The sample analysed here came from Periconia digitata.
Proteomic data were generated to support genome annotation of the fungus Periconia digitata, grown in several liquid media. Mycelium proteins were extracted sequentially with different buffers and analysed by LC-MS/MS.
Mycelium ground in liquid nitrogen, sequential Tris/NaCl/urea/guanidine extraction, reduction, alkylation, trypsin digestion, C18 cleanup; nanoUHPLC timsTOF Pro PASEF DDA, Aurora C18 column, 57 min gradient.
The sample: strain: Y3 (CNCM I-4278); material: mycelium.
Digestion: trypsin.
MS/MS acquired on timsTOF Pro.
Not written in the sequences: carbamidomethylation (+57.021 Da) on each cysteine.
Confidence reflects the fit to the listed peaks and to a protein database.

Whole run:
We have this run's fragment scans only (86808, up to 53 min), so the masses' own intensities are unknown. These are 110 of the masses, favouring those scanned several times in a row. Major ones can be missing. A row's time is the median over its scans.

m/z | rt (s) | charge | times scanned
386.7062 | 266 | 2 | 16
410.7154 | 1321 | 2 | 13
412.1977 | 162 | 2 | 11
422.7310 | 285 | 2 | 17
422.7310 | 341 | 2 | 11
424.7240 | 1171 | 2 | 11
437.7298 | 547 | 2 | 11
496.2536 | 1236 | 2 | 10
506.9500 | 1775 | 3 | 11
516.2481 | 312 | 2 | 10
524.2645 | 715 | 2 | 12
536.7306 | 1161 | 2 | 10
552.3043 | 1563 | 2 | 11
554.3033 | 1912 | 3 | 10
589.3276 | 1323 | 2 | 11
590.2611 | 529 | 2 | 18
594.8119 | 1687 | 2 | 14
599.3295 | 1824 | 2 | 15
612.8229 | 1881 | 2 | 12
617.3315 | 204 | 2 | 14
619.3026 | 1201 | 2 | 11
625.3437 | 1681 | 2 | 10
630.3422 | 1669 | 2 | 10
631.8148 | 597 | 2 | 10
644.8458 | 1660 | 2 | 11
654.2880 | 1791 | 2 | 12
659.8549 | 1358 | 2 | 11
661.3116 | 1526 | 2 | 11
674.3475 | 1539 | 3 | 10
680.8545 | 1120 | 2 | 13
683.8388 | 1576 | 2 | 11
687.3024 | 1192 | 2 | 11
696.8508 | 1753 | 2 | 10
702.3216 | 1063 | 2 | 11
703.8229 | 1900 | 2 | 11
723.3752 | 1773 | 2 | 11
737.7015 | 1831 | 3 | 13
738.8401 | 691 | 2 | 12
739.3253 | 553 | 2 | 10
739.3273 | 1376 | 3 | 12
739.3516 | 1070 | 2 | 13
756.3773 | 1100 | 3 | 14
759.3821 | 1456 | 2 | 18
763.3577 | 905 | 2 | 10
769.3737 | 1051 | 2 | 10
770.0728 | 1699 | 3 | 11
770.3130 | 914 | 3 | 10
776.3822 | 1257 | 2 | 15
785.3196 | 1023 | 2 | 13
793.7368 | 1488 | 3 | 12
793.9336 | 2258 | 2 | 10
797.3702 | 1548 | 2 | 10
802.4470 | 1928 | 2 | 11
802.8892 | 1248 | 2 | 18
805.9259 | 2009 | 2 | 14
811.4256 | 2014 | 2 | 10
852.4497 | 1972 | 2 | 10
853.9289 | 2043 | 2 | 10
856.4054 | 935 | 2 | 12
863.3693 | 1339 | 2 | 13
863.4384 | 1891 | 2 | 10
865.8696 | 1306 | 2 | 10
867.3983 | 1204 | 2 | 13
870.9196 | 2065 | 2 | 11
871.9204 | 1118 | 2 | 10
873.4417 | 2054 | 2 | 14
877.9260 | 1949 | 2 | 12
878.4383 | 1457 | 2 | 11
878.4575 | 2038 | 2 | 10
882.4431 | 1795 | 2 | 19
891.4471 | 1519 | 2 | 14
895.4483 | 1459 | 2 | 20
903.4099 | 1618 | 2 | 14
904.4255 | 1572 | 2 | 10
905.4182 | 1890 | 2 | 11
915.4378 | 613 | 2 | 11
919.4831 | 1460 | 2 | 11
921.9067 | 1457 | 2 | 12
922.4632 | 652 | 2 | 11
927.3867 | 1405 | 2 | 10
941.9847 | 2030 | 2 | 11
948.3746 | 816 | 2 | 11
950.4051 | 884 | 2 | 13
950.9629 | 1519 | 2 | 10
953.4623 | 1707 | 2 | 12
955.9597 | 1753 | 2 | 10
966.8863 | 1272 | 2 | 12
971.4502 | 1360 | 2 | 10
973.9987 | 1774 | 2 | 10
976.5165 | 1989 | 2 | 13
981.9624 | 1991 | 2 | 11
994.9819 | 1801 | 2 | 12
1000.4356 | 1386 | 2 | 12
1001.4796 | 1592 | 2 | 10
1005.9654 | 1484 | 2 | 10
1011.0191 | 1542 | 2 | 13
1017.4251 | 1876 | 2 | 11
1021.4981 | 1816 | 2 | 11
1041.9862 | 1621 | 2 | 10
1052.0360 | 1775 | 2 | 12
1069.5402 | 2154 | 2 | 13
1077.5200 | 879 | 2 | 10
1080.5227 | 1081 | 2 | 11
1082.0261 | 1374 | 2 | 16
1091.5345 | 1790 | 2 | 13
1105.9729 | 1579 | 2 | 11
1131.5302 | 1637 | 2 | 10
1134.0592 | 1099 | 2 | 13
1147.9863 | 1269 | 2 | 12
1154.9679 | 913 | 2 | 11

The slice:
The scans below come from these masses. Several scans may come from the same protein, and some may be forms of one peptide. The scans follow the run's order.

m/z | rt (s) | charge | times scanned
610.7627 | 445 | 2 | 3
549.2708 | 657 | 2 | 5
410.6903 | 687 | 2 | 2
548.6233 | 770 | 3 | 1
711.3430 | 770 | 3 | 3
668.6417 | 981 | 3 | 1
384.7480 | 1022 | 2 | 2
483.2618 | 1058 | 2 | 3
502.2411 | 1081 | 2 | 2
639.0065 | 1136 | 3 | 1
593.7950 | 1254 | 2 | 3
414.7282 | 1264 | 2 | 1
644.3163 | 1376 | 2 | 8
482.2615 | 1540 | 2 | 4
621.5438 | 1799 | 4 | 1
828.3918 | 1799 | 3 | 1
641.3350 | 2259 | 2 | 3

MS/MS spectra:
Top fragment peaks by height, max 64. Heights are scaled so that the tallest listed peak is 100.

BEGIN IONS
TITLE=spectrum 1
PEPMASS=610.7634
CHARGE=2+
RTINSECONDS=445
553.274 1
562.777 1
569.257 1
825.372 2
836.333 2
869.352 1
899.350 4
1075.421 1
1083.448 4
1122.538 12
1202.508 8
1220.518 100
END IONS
Ions assigned:
825.372  y7+
899.350  b10+
Peptide call: HGGSGSSVDDFR - 0.60

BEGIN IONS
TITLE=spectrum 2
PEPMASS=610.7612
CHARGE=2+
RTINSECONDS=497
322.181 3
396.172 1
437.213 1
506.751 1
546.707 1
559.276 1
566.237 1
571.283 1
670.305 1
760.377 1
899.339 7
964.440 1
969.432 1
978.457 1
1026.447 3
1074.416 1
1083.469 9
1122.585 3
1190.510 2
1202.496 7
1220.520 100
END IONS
Ions assigned:
322.181  y2+ +FR
437.213  y3+ +D
969.432  y9+
1026.447  y10+ +G
1083.469  y11+ +G
899.339  b10+
1220.520  parent+
Peptide call: HGGSGSSVDDFR - 0.90

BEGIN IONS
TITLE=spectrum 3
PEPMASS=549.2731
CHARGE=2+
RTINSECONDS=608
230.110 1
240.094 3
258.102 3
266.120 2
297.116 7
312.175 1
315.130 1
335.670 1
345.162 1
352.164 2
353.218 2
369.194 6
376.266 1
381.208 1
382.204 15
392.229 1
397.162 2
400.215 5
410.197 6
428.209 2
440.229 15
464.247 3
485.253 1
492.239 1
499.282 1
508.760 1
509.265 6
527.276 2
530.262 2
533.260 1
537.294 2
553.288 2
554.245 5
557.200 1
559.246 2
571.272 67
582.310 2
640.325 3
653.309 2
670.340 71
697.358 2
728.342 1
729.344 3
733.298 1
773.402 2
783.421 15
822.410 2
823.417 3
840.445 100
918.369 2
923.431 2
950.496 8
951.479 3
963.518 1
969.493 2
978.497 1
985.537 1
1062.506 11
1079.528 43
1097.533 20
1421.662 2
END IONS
Ions assigned:
312.175  y2+ +HR
369.194  y3+ +G
440.229  y4+ +A
571.272  y5+ +M
670.340  y6+ +V
335.670  y6++
783.421  y7+ +L
840.445  y8+ +G
258.102  b2+ +EQ
315.130  b3+ +G
428.209  b4+ +L
527.276  b5+ +V
729.344  b7+ +MA
923.431  b9+ +GH
352.164  y3-NH3+
554.245  y5-NH3+
653.309  y6-NH3+
823.417  y8-NH3+
951.479  y9-NH3+
240.094  b2-H2O+
297.116  b3-H2O+
410.197  b4-H2O+
509.265  b5-H2O+
230.110  a2+
400.215  a4+
499.282  a5+
266.120  internal AGH
397.162  internal MAGH
Peptide call: EQGLVMAGHR - 0.99

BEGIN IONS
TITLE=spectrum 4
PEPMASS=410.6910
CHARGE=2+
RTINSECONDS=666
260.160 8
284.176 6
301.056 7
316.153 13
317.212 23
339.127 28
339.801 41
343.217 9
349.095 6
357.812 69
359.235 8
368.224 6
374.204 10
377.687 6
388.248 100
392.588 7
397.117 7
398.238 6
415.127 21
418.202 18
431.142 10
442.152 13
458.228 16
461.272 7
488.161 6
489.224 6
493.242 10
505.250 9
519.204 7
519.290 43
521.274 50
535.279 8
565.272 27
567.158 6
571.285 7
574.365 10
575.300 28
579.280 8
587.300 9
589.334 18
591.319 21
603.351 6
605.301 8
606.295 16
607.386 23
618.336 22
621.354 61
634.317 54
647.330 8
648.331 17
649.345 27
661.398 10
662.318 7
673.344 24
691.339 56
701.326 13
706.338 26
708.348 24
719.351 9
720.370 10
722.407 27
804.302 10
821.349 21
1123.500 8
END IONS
Ions assigned:
317.212  y3+ +GLK
388.248  y4+ +A
519.290  y5+ +M
634.317  y6+ +D
691.339  y7+ +G
415.127  b4-H2O+
Peptide call: EGDMAGLK - 0.90

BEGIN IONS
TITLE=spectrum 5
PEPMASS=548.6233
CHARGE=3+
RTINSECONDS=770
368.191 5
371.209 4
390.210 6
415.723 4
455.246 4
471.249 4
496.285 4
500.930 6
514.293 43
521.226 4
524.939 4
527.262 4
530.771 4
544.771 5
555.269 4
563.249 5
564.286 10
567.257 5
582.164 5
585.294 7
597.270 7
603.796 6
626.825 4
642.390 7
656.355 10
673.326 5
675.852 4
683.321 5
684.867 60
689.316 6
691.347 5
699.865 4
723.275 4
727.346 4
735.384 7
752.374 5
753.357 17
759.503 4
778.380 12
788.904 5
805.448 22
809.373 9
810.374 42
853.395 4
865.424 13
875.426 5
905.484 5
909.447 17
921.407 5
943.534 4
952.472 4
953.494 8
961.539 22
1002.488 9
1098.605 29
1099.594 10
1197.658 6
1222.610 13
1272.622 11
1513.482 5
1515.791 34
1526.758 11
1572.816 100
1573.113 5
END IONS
Ions assigned:
514.293  y5+
642.390  y6+ +K
805.448  y7+ +Y
961.539  y9+ +GV
1098.605  y10+ +H
1197.658  y11+ +V
656.355  y12++ +N
684.867  y13++ +G
1515.791  y14+ +F
1572.816  y15+ +G
683.321  b7+
368.191  internal PGNV
Peptide call: AGFGNVHGVYKPGNVK - 0.99

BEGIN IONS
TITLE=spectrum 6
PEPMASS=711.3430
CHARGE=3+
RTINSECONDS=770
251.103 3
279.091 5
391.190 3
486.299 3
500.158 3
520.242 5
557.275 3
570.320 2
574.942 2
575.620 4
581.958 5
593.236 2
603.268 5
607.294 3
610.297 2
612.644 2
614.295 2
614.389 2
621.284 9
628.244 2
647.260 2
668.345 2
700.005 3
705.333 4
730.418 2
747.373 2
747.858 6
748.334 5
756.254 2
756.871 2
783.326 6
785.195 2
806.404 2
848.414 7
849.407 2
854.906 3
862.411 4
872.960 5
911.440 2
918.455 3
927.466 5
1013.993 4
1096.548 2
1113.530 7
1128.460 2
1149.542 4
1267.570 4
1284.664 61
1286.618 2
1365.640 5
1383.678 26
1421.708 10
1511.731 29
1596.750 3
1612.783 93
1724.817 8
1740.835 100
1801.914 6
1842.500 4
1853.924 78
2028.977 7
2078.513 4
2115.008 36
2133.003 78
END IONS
Ions assigned:
486.299  y4+
614.389  y5+ +K
1113.530  y10+
557.275  y10++
614.295  y11++ +N
1383.678  y13+ +VG
1511.731  y14+ +Q
1612.783  y15+ +T
1740.835  y16+ +Q
1853.924  y17+ +I
927.466  y17++
279.091  b2+ +DY
520.242  b4+ +IQ
621.284  b5+ +T
848.414  b7+ +QV
1267.570  y12-NH3+
747.373  y14-H2O++
747.858  y14-NH3++
862.411  y16-NH3++
918.455  y17-H2O++
603.268  b5-H2O+
251.103  a2+
705.333  parent-H2O+++
500.158  internal PDGDD
Peptide call: DYIQTQVGNPDGDDKPNKK - 0.99

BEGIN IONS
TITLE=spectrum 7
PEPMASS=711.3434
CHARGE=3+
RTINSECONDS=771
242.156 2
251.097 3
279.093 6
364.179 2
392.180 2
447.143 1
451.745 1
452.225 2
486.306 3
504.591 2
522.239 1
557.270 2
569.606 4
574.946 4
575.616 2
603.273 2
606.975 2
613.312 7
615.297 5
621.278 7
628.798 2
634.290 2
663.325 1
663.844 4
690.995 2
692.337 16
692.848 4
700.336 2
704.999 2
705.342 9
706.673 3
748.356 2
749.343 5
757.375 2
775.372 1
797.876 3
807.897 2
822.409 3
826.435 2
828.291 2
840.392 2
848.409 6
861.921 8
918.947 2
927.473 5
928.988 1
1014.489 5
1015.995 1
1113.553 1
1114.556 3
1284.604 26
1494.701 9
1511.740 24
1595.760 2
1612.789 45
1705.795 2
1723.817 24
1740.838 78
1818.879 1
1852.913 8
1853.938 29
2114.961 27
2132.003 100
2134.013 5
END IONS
Same precursor as scan 6 and at about the same time. Recurring here: scan 6's y4+, y10+, y10++, y14+, y15+, y16+, y17+ and y17++.
Ions assigned:
486.306  y4+
1113.553  y10+
557.270  y10++
1284.604  y12+ +GN
692.337  y13++ +V
1511.740  y14+ +Q
1612.789  y15+ +T
1740.838  y16+ +Q
1853.938  y17+ +I
927.473  y17++
279.093  b2+ +DY
392.180  b3+ +I
621.278  b5+ +QT
749.343  b6+ +Q
848.409  b7+ +V
826.435  y7-H2O+
634.290  y12-NH3++
1494.701  y14-NH3+
1595.760  y15-NH3+
1723.817  y16-NH3+
861.921  y16-H2O++
918.947  y17-NH3++
603.273  b5-H2O+
705.342  parent-H2O+++
2132.003  parent+
Peptide call: DYIQTQVGNPDGDDKPNKK - 0.90

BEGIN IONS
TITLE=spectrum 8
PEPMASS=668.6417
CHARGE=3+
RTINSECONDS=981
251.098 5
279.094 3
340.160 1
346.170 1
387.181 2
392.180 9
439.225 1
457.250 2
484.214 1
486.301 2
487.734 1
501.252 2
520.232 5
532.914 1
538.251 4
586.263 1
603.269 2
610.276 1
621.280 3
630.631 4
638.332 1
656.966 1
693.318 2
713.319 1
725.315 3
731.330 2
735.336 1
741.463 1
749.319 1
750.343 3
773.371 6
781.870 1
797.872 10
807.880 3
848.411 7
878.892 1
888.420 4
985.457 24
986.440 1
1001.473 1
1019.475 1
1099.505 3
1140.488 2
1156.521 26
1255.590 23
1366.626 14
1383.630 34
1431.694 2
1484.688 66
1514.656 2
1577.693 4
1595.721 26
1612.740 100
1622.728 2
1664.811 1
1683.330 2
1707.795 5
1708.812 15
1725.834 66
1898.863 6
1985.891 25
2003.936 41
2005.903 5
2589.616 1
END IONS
Against scan 6, the neutral mass is about 128.10 Da lighter. Shared peaks include scan 6's b2+, b4+, b5+ and b7+. Moved by the same mass: that scan's y13+ to 1255.590 (y12+ here), y14+ to 1383.630 (y13+ here), y15+ to 1484.688 (y14+ here), y16+ to 1612.740 (y15+ here), y17+ to 1725.834 (y16+ here).
Ions assigned:
486.301  y4+
773.371  y7+ +GDD
888.420  y8+ +D
985.457  y9+ +P
1099.505  y10+ +N
1156.521  y11+ +G
1255.590  y12+ +V
1383.630  y13+ +Q
1484.688  y14+ +T
1612.740  y15+ +Q
538.251  y15+++
1725.834  y16+ +I
279.094  b2+ +DY
392.180  b3+ +I
520.232  b4+ +Q
621.280  b5+ +T
848.411  b7+ +QV
1019.475  b9+ +GN
1366.626  y13-NH3+
1595.721  y15-NH3+
797.872  y15-H2O++
1708.812  y16-NH3+
603.269  b5-H2O+
731.330  b6-H2O+
1001.473  b9-H2O+
251.098  a2+
Peptide call: DYIQTQVGNPDGDDKPNK - 0.99

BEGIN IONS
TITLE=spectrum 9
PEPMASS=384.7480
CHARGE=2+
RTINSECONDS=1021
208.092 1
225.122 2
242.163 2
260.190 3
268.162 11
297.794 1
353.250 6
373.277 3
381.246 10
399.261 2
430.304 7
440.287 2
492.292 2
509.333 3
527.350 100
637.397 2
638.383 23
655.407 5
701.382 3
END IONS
Ions assigned:
373.277  y3+ +LLK
430.304  y4+ +G
527.350  y5+ +P
655.407  y6+ +Q
638.383  y6-NH3+
225.122  b2-NH3+
Peptide call: LQPGLLK - 0.99

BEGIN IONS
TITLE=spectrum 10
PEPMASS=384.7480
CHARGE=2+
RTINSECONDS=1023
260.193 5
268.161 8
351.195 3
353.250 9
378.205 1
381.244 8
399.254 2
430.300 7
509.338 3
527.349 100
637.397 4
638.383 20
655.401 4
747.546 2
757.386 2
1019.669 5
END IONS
The same precursor as scan 9 and at about the same time. Shared peaks include scan 9's y4+, y5+ and y6+.
Ions assigned:
260.193  y2+ +LK
430.300  y4+ +GL
527.349  y5+ +P
655.401  y6+ +Q
638.383  y6-NH3+
Peptide call: LQPGLLK - 0.99

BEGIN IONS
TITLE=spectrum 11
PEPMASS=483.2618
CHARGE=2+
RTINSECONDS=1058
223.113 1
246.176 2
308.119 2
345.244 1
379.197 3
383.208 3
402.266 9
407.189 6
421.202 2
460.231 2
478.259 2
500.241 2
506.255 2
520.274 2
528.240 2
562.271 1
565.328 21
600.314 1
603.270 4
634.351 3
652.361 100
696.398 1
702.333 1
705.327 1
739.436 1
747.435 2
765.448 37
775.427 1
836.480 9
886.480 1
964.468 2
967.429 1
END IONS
Ions assigned:
246.176  y2+ +VK
345.244  y3+ +V
402.266  y4+ +G
565.328  y5+ +Y
652.361  y6+ +S
765.448  y7+ +I
836.480  y8+ +A
634.351  y6-H2O+
747.435  y7-H2O+
603.270  b6-H2O+
702.333  b7-H2O+
308.119  internal SYG
407.189  internal SYGV
421.202  internal ISYG
Peptide call: EAISYGVVK - 0.99

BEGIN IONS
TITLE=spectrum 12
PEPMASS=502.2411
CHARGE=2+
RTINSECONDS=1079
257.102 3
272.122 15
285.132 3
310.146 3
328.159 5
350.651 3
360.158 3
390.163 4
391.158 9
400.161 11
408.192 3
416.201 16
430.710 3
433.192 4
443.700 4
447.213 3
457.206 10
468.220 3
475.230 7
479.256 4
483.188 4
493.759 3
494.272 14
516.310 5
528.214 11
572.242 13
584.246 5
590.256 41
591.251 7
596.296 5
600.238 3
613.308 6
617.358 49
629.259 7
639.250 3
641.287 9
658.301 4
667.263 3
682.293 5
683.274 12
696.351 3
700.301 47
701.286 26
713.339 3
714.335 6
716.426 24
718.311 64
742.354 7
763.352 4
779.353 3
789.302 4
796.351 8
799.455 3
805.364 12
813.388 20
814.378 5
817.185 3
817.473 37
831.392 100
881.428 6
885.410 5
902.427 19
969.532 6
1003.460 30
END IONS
Ions assigned:
328.159  y3+ +HTA
475.230  y4+ +F
590.256  y5+ +D
718.311  y6+ +Q
831.392  y7+ +L
416.201  y7++
902.427  y8+ +A
813.388  b7+
310.146  y3-H2O+
572.242  y5-H2O+
700.301  y6-H2O+
701.286  y6-NH3+
350.651  y6-H2O++
814.378  y7-NH3+
885.410  y8-NH3+
796.351  b7-NH3+
285.132  internal FH
391.158  internal QDF
400.161  internal DFH
528.214  internal QDFH
Peptide call: TALQDFHTA - 0.99

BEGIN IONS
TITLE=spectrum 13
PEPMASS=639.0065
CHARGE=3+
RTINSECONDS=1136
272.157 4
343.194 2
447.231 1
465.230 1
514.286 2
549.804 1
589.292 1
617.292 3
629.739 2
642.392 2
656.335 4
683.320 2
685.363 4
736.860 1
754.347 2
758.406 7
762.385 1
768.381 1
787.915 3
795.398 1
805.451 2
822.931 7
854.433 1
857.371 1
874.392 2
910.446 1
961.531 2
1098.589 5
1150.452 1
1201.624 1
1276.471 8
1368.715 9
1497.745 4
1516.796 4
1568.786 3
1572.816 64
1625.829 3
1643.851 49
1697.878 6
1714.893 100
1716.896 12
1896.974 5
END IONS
Relative to scan 5, this peptide measures about 271.15 Da heavier. The peaks in common include scan 5's y5+, y6+, y7+, y9+, y10+ and y15+.
Ions assigned:
514.286  y5+
642.392  y6+ +K
805.451  y7+ +Y
961.531  y9+ +GV
1098.589  y10+ +H
549.804  y10++
1368.715  y13+ +GNV
758.406  y14++ +F
1572.816  y15+ +G
1643.851  y16+ +A
1714.893  y17+ +A
272.157  b3+ +SIA
343.194  b4+ +A
1697.878  y17-NH3+
Peptide call: SIAAGFGNVHGVYKPGNVK - 0.99

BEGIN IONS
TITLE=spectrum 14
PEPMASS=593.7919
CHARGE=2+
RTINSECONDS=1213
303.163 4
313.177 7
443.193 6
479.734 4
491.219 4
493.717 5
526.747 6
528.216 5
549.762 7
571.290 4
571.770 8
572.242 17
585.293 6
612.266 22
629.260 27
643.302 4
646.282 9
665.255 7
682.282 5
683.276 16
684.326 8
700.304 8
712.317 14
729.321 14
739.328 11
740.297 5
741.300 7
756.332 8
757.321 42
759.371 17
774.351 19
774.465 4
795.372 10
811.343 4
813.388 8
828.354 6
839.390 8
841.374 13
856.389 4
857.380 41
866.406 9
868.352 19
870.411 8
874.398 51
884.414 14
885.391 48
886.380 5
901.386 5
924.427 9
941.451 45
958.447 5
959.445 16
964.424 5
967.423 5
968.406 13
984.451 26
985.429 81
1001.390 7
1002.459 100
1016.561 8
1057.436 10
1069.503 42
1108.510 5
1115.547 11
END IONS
Ions assigned:
303.163  y3+ +GQV
759.371  y7+
874.398  y8+ +D
1002.459  y9+ +Q
1115.547  y10+ +L
813.388  b7+
884.414  b8+ +A
941.451  b9+ +G
1069.503  b10+ +Q
856.389  y8-H2O+
857.380  y8-NH3+
984.451  y9-H2O+
985.429  y9-NH3+
549.762  y10-NH3++
795.372  b7-H2O+
866.406  b8-H2O+
924.427  b9-NH3+
526.747  b10-NH3++
585.293  parent-NH3++
528.216  internal QDFH
Peptide call: ALQDFHTAGQV - 0.99

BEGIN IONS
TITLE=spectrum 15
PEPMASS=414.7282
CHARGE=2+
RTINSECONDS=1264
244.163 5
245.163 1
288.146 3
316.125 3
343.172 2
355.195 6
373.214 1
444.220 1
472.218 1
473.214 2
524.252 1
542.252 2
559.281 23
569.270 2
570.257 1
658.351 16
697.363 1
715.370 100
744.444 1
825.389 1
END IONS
Ions assigned:
244.163  y2+ +PK
559.281  y4+ +WE
658.351  y5+ +V
715.370  y6+ +G
355.195  y3-H2O+
542.252  y4-NH3+
697.363  y6-H2O+
316.125  internal WE
343.172  internal GVW
472.218  internal GVWE
Peptide call: LGVWEPK - 0.99

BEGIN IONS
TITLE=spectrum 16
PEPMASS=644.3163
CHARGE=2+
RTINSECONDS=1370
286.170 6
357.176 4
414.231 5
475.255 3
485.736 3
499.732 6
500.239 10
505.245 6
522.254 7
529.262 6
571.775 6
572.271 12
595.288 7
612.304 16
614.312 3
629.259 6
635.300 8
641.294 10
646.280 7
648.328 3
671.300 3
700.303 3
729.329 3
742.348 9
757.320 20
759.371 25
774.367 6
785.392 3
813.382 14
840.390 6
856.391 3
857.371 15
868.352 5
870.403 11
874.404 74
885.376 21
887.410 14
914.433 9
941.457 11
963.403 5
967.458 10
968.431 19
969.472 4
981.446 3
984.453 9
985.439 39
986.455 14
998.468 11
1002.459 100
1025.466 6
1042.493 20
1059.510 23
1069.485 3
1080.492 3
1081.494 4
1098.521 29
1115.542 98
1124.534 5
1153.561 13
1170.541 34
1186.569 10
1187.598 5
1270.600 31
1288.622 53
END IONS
Against scan 14, the neutral mass is about 101.05 Da heavier. Recurring here: that scan's y7+, y8+, y9+ and y10+. Moved by the same mass: scan 14's b7+ to 914.433 (b8+ here), b9+ to 1042.493 (b10+ here), b10+ to 1170.541 (b11+ here).
Ions assigned:
475.255  y5+
612.304  y6+ +H
759.371  y7+ +F
874.404  y8+ +D
1002.459  y9+ +Q
1115.542  y10+ +L
1186.569  y11+ +A
286.170  b3+ +TAL
414.231  b4+ +Q
529.262  b5+ +D
813.382  b7+ +FH
914.433  b8+ +T
1042.493  b10+ +AG
1170.541  b11+ +Q
357.176  y4-NH3+
595.288  y6-NH3+
742.348  y7-NH3+
856.391  y8-H2O+
857.371  y8-NH3+
984.453  y9-H2O+
985.439  y9-NH3+
1098.521  y10-NH3+
967.458  b9-H2O+
968.431  b9-NH3+
1025.466  b10-NH3+
785.392  a7+
635.300  parent-H2O++
Peptide call: TALQDFHTAGQV - 0.99

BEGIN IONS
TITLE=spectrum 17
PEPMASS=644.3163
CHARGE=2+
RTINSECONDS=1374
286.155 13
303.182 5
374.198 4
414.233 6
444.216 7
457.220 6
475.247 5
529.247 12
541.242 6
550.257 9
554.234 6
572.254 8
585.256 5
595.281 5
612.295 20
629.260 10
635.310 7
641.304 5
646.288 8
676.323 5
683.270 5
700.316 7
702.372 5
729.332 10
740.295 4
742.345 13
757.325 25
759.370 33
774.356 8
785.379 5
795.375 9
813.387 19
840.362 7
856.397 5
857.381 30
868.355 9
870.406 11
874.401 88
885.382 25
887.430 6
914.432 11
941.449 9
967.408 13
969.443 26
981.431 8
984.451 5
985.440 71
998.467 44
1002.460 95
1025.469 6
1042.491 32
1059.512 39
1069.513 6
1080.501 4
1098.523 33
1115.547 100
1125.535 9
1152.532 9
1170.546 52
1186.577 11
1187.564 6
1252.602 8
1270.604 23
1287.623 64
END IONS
Same precursor as scan 16 and at about the same time. The peaks in common include that scan's b10+, b11+, y5+, y7+, y8+, y9+, y10+ and y11+.
Ions assigned:
374.198  y4+
475.247  y5+ +T
759.370  y7+ +FH
874.401  y8+ +D
1002.460  y9+ +Q
1115.547  y10+ +L
1186.577  y11+ +A
414.233  b4+
676.323  b6+ +DF
813.387  b7+ +H
914.432  b8+ +T
1042.491  b10+ +AG
1170.546  b11+ +Q
595.281  y6-NH3+
742.345  y7-NH3+
856.397  y8-H2O+
857.381  y8-NH3+
984.451  y9-H2O+
985.440  y9-NH3+
1098.523  y10-NH3+
795.375  b7-H2O+
1025.469  b10-NH3+
1152.532  b11-H2O+
635.310  parent-H2O++
1287.623  parent+
457.220  internal FHTA
Peptide call: TALQDFHTAGQV - 0.99

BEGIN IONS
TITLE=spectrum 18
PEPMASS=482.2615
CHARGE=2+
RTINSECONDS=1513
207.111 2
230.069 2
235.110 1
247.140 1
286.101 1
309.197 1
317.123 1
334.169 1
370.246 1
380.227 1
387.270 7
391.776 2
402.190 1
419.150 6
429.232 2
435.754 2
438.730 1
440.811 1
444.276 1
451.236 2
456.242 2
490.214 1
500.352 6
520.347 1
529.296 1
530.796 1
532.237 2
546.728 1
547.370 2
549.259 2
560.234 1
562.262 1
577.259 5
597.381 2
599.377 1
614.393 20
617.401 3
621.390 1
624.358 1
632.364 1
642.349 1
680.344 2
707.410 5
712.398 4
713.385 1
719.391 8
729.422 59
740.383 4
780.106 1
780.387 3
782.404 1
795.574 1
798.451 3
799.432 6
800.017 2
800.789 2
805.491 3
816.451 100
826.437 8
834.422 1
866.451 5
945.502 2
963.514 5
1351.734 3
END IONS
Ions assigned:
387.270  y3+ +LVR
500.352  y4+ +L
614.393  y5+ +N
729.422  y6+ +D
816.451  y7+ +S
235.110  b2+ +FS
577.259  b5+ +DNL
370.246  y3-NH3+
712.398  y6-NH3+
798.451  y7-H2O+
799.432  y7-NH3+
560.234  b5-NH3+
207.111  a2+
456.242  internal DNLL
Peptide call: FSDNLLVR - 0.99

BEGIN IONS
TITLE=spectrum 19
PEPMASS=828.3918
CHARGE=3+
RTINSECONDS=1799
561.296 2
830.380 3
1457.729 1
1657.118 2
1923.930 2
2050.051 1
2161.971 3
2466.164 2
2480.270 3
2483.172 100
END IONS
Ions assigned:
1457.729  b13+
2161.971  b21+
2483.172  parent+
Peptide call: SSEEKPVFLVFHGGSGSSVDDFR - 0.60

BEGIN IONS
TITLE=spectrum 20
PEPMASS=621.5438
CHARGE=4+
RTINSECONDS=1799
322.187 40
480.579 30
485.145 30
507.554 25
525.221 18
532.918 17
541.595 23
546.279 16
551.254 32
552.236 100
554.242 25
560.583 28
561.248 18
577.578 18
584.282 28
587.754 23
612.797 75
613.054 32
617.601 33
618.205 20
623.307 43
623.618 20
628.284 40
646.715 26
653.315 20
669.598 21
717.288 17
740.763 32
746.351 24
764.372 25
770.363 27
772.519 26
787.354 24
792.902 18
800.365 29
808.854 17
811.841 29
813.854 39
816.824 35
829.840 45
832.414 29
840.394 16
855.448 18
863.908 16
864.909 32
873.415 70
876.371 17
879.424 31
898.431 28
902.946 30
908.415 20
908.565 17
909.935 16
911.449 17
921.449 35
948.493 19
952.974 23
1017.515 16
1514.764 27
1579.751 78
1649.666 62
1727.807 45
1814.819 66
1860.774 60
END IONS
Ions assigned:
322.187  y2+ +FR
552.236  y4+ +DD
1579.751  y15+
863.908  y16++ +F
561.248  b5+
1017.515  b9+
1514.764  b14+
873.415  b17++ +SGS
770.363  b22+++
952.974  y18-H2O++
792.902  b15-NH3++
1727.807  b17-H2O+
864.909  b17-NH3++
908.415  b18-NH3++
Peptide call: SSEEKPVFLVFHGGSGSSVDDFR - 0.90

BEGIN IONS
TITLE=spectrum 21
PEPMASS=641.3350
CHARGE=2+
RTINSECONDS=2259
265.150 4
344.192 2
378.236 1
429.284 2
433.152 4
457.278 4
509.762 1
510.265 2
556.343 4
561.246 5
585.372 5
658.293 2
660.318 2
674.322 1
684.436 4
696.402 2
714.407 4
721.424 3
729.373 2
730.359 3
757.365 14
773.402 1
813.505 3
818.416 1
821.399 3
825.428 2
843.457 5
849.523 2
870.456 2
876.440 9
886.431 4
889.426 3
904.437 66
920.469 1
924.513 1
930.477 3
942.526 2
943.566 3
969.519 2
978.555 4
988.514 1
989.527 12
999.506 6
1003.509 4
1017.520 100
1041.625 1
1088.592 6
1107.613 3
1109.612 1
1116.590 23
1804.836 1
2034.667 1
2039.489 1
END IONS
Ions assigned:
265.150  y2+ +VF
378.236  y3+ +L
721.424  y6+ +PVF
849.523  y7+ +K
978.555  y8+ +E
1107.613  y9+ +E
433.152  b4+
561.246  b5+ +K
658.293  b6+ +P
757.365  b7+ +V
904.437  b8+ +F
1017.520  b9+ +L
1116.590  b10+ +V
886.431  b8-H2O+
999.506  b9-H2O+
729.373  a7+
876.440  a8+
989.527  a9+
1088.592  a10+
344.192  internal PVF
457.278  internal PVFL
556.343  internal PVFLV
Peptide call: SSEEKPVFLVF - 0.99

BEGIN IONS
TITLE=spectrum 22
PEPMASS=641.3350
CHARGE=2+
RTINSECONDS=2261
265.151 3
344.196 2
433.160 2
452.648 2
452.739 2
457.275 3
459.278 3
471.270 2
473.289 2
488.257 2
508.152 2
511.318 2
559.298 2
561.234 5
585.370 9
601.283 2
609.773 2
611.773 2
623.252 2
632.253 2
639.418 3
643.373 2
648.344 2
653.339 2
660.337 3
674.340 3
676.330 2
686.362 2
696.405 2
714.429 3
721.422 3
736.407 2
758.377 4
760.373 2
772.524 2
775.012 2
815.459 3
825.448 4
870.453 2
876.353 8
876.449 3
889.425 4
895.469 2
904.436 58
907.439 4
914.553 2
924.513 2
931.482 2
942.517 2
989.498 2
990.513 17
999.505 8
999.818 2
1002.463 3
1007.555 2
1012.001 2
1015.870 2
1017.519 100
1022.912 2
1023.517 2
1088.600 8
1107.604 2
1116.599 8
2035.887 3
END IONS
Same precursor as scan 21 and at about the same time. Shared peaks include that scan's b4+, b8+, b9+, b10+, y2+, y6+ and y9+.
Ions assigned:
265.151  y2+ +VF
721.422  y6+
1107.604  y9+ +EEK
433.160  b4+
904.436  b8+
1017.519  b9+ +L
1116.599  b10+ +V
999.505  b9-H2O+
1088.600  a10+
344.196  internal PVF
457.275  internal PVFL
Peptide call: SSEEKPVFLVF - 0.98

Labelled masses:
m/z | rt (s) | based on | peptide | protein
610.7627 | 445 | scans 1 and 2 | HGGSGSSVDDFR | Fructose-bisphosphate aldolase (A0A9W4UQG6)
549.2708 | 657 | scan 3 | EQGLVMAGHR | Translocon Sec61/SecY plug domain-containing protein (A0A9W4XZ04)
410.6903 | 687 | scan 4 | EGDMAGLK | Translocon Sec61/SecY plug domain-containing protein (A0A9W4XZ04)
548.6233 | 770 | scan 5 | AGFGNVHGVYKPGNVK | Fructose-bisphosphate aldolase (A0A9W4UQG6)
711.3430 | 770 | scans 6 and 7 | DYIQTQVGNPDGDDKPNKK | Fructose-bisphosphate aldolase (A0A9W4UQG6)
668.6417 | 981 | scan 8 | DYIQTQVGNPDGDDKPNK | Fructose-bisphosphate aldolase (A0A9W4UQG6)
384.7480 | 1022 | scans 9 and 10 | LQPGLLK | Fructose-bisphosphate aldolase (A0A9W4UQG6)
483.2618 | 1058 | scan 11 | EAISYGVVK | Fructose-bisphosphate aldolase (A0A9W4UQG6)
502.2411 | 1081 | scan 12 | TALQDFHTA | Fructose-bisphosphate aldolase (A0A9W4UQG6)
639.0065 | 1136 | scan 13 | SIAAGFGNVHGVYKPGNVK | Fructose-bisphosphate aldolase (A0A9W4UQG6)
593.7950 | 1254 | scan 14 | ALQDFHTAGQV | Fructose-bisphosphate aldolase (A0A9W4UQG6)
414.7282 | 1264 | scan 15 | LGVWEPK | Translocon Sec61/SecY plug domain-containing protein (A0A9W4XZ04)
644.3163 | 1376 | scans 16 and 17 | TALQDFHTAGQV | Fructose-bisphosphate aldolase (A0A9W4UQG6)
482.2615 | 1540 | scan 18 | FSDNLLVR | Translocon Sec61/SecY plug domain-containing protein (A0A9W4XZ04)
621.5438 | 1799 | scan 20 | SSEEKPVFLVFHGGSGSSVDDFR | Fructose-bisphosphate aldolase (A0A9W4UQG6)
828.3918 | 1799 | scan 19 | SSEEKPVFLVFHGGSGSSVDDFR (uncertain) | Fructose-bisphosphate aldolase (A0A9W4UQG6), if the peptide is right
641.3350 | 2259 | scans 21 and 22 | SSEEKPVFLVF | Fructose-bisphosphate aldolase (A0A9W4UQG6)

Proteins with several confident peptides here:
- Scans 2, 5, 6, 7, 8, 9, 10, 11, 12, 13, 14, 16, 17, 20, 21 and 22: 12 peptides of Fructose-bisphosphate aldolase (PDIGIT_LOCUS13135, A0A9W4UQG6). These scans cover residues 218-243, 255-286, 310-328 and 349-360 of its 360 residues. Scans 1 and 19 may belong here too.
- Scans 3, 4, 15 and 18: 4 peptides of Translocon Sec61/SecY plug domain-containing protein (PDIGIT_LOCUS14175, A0A9W4XZ04). These scans cover residues 314-321, 323-329, 396-405 and 464-471 of its 476 residues.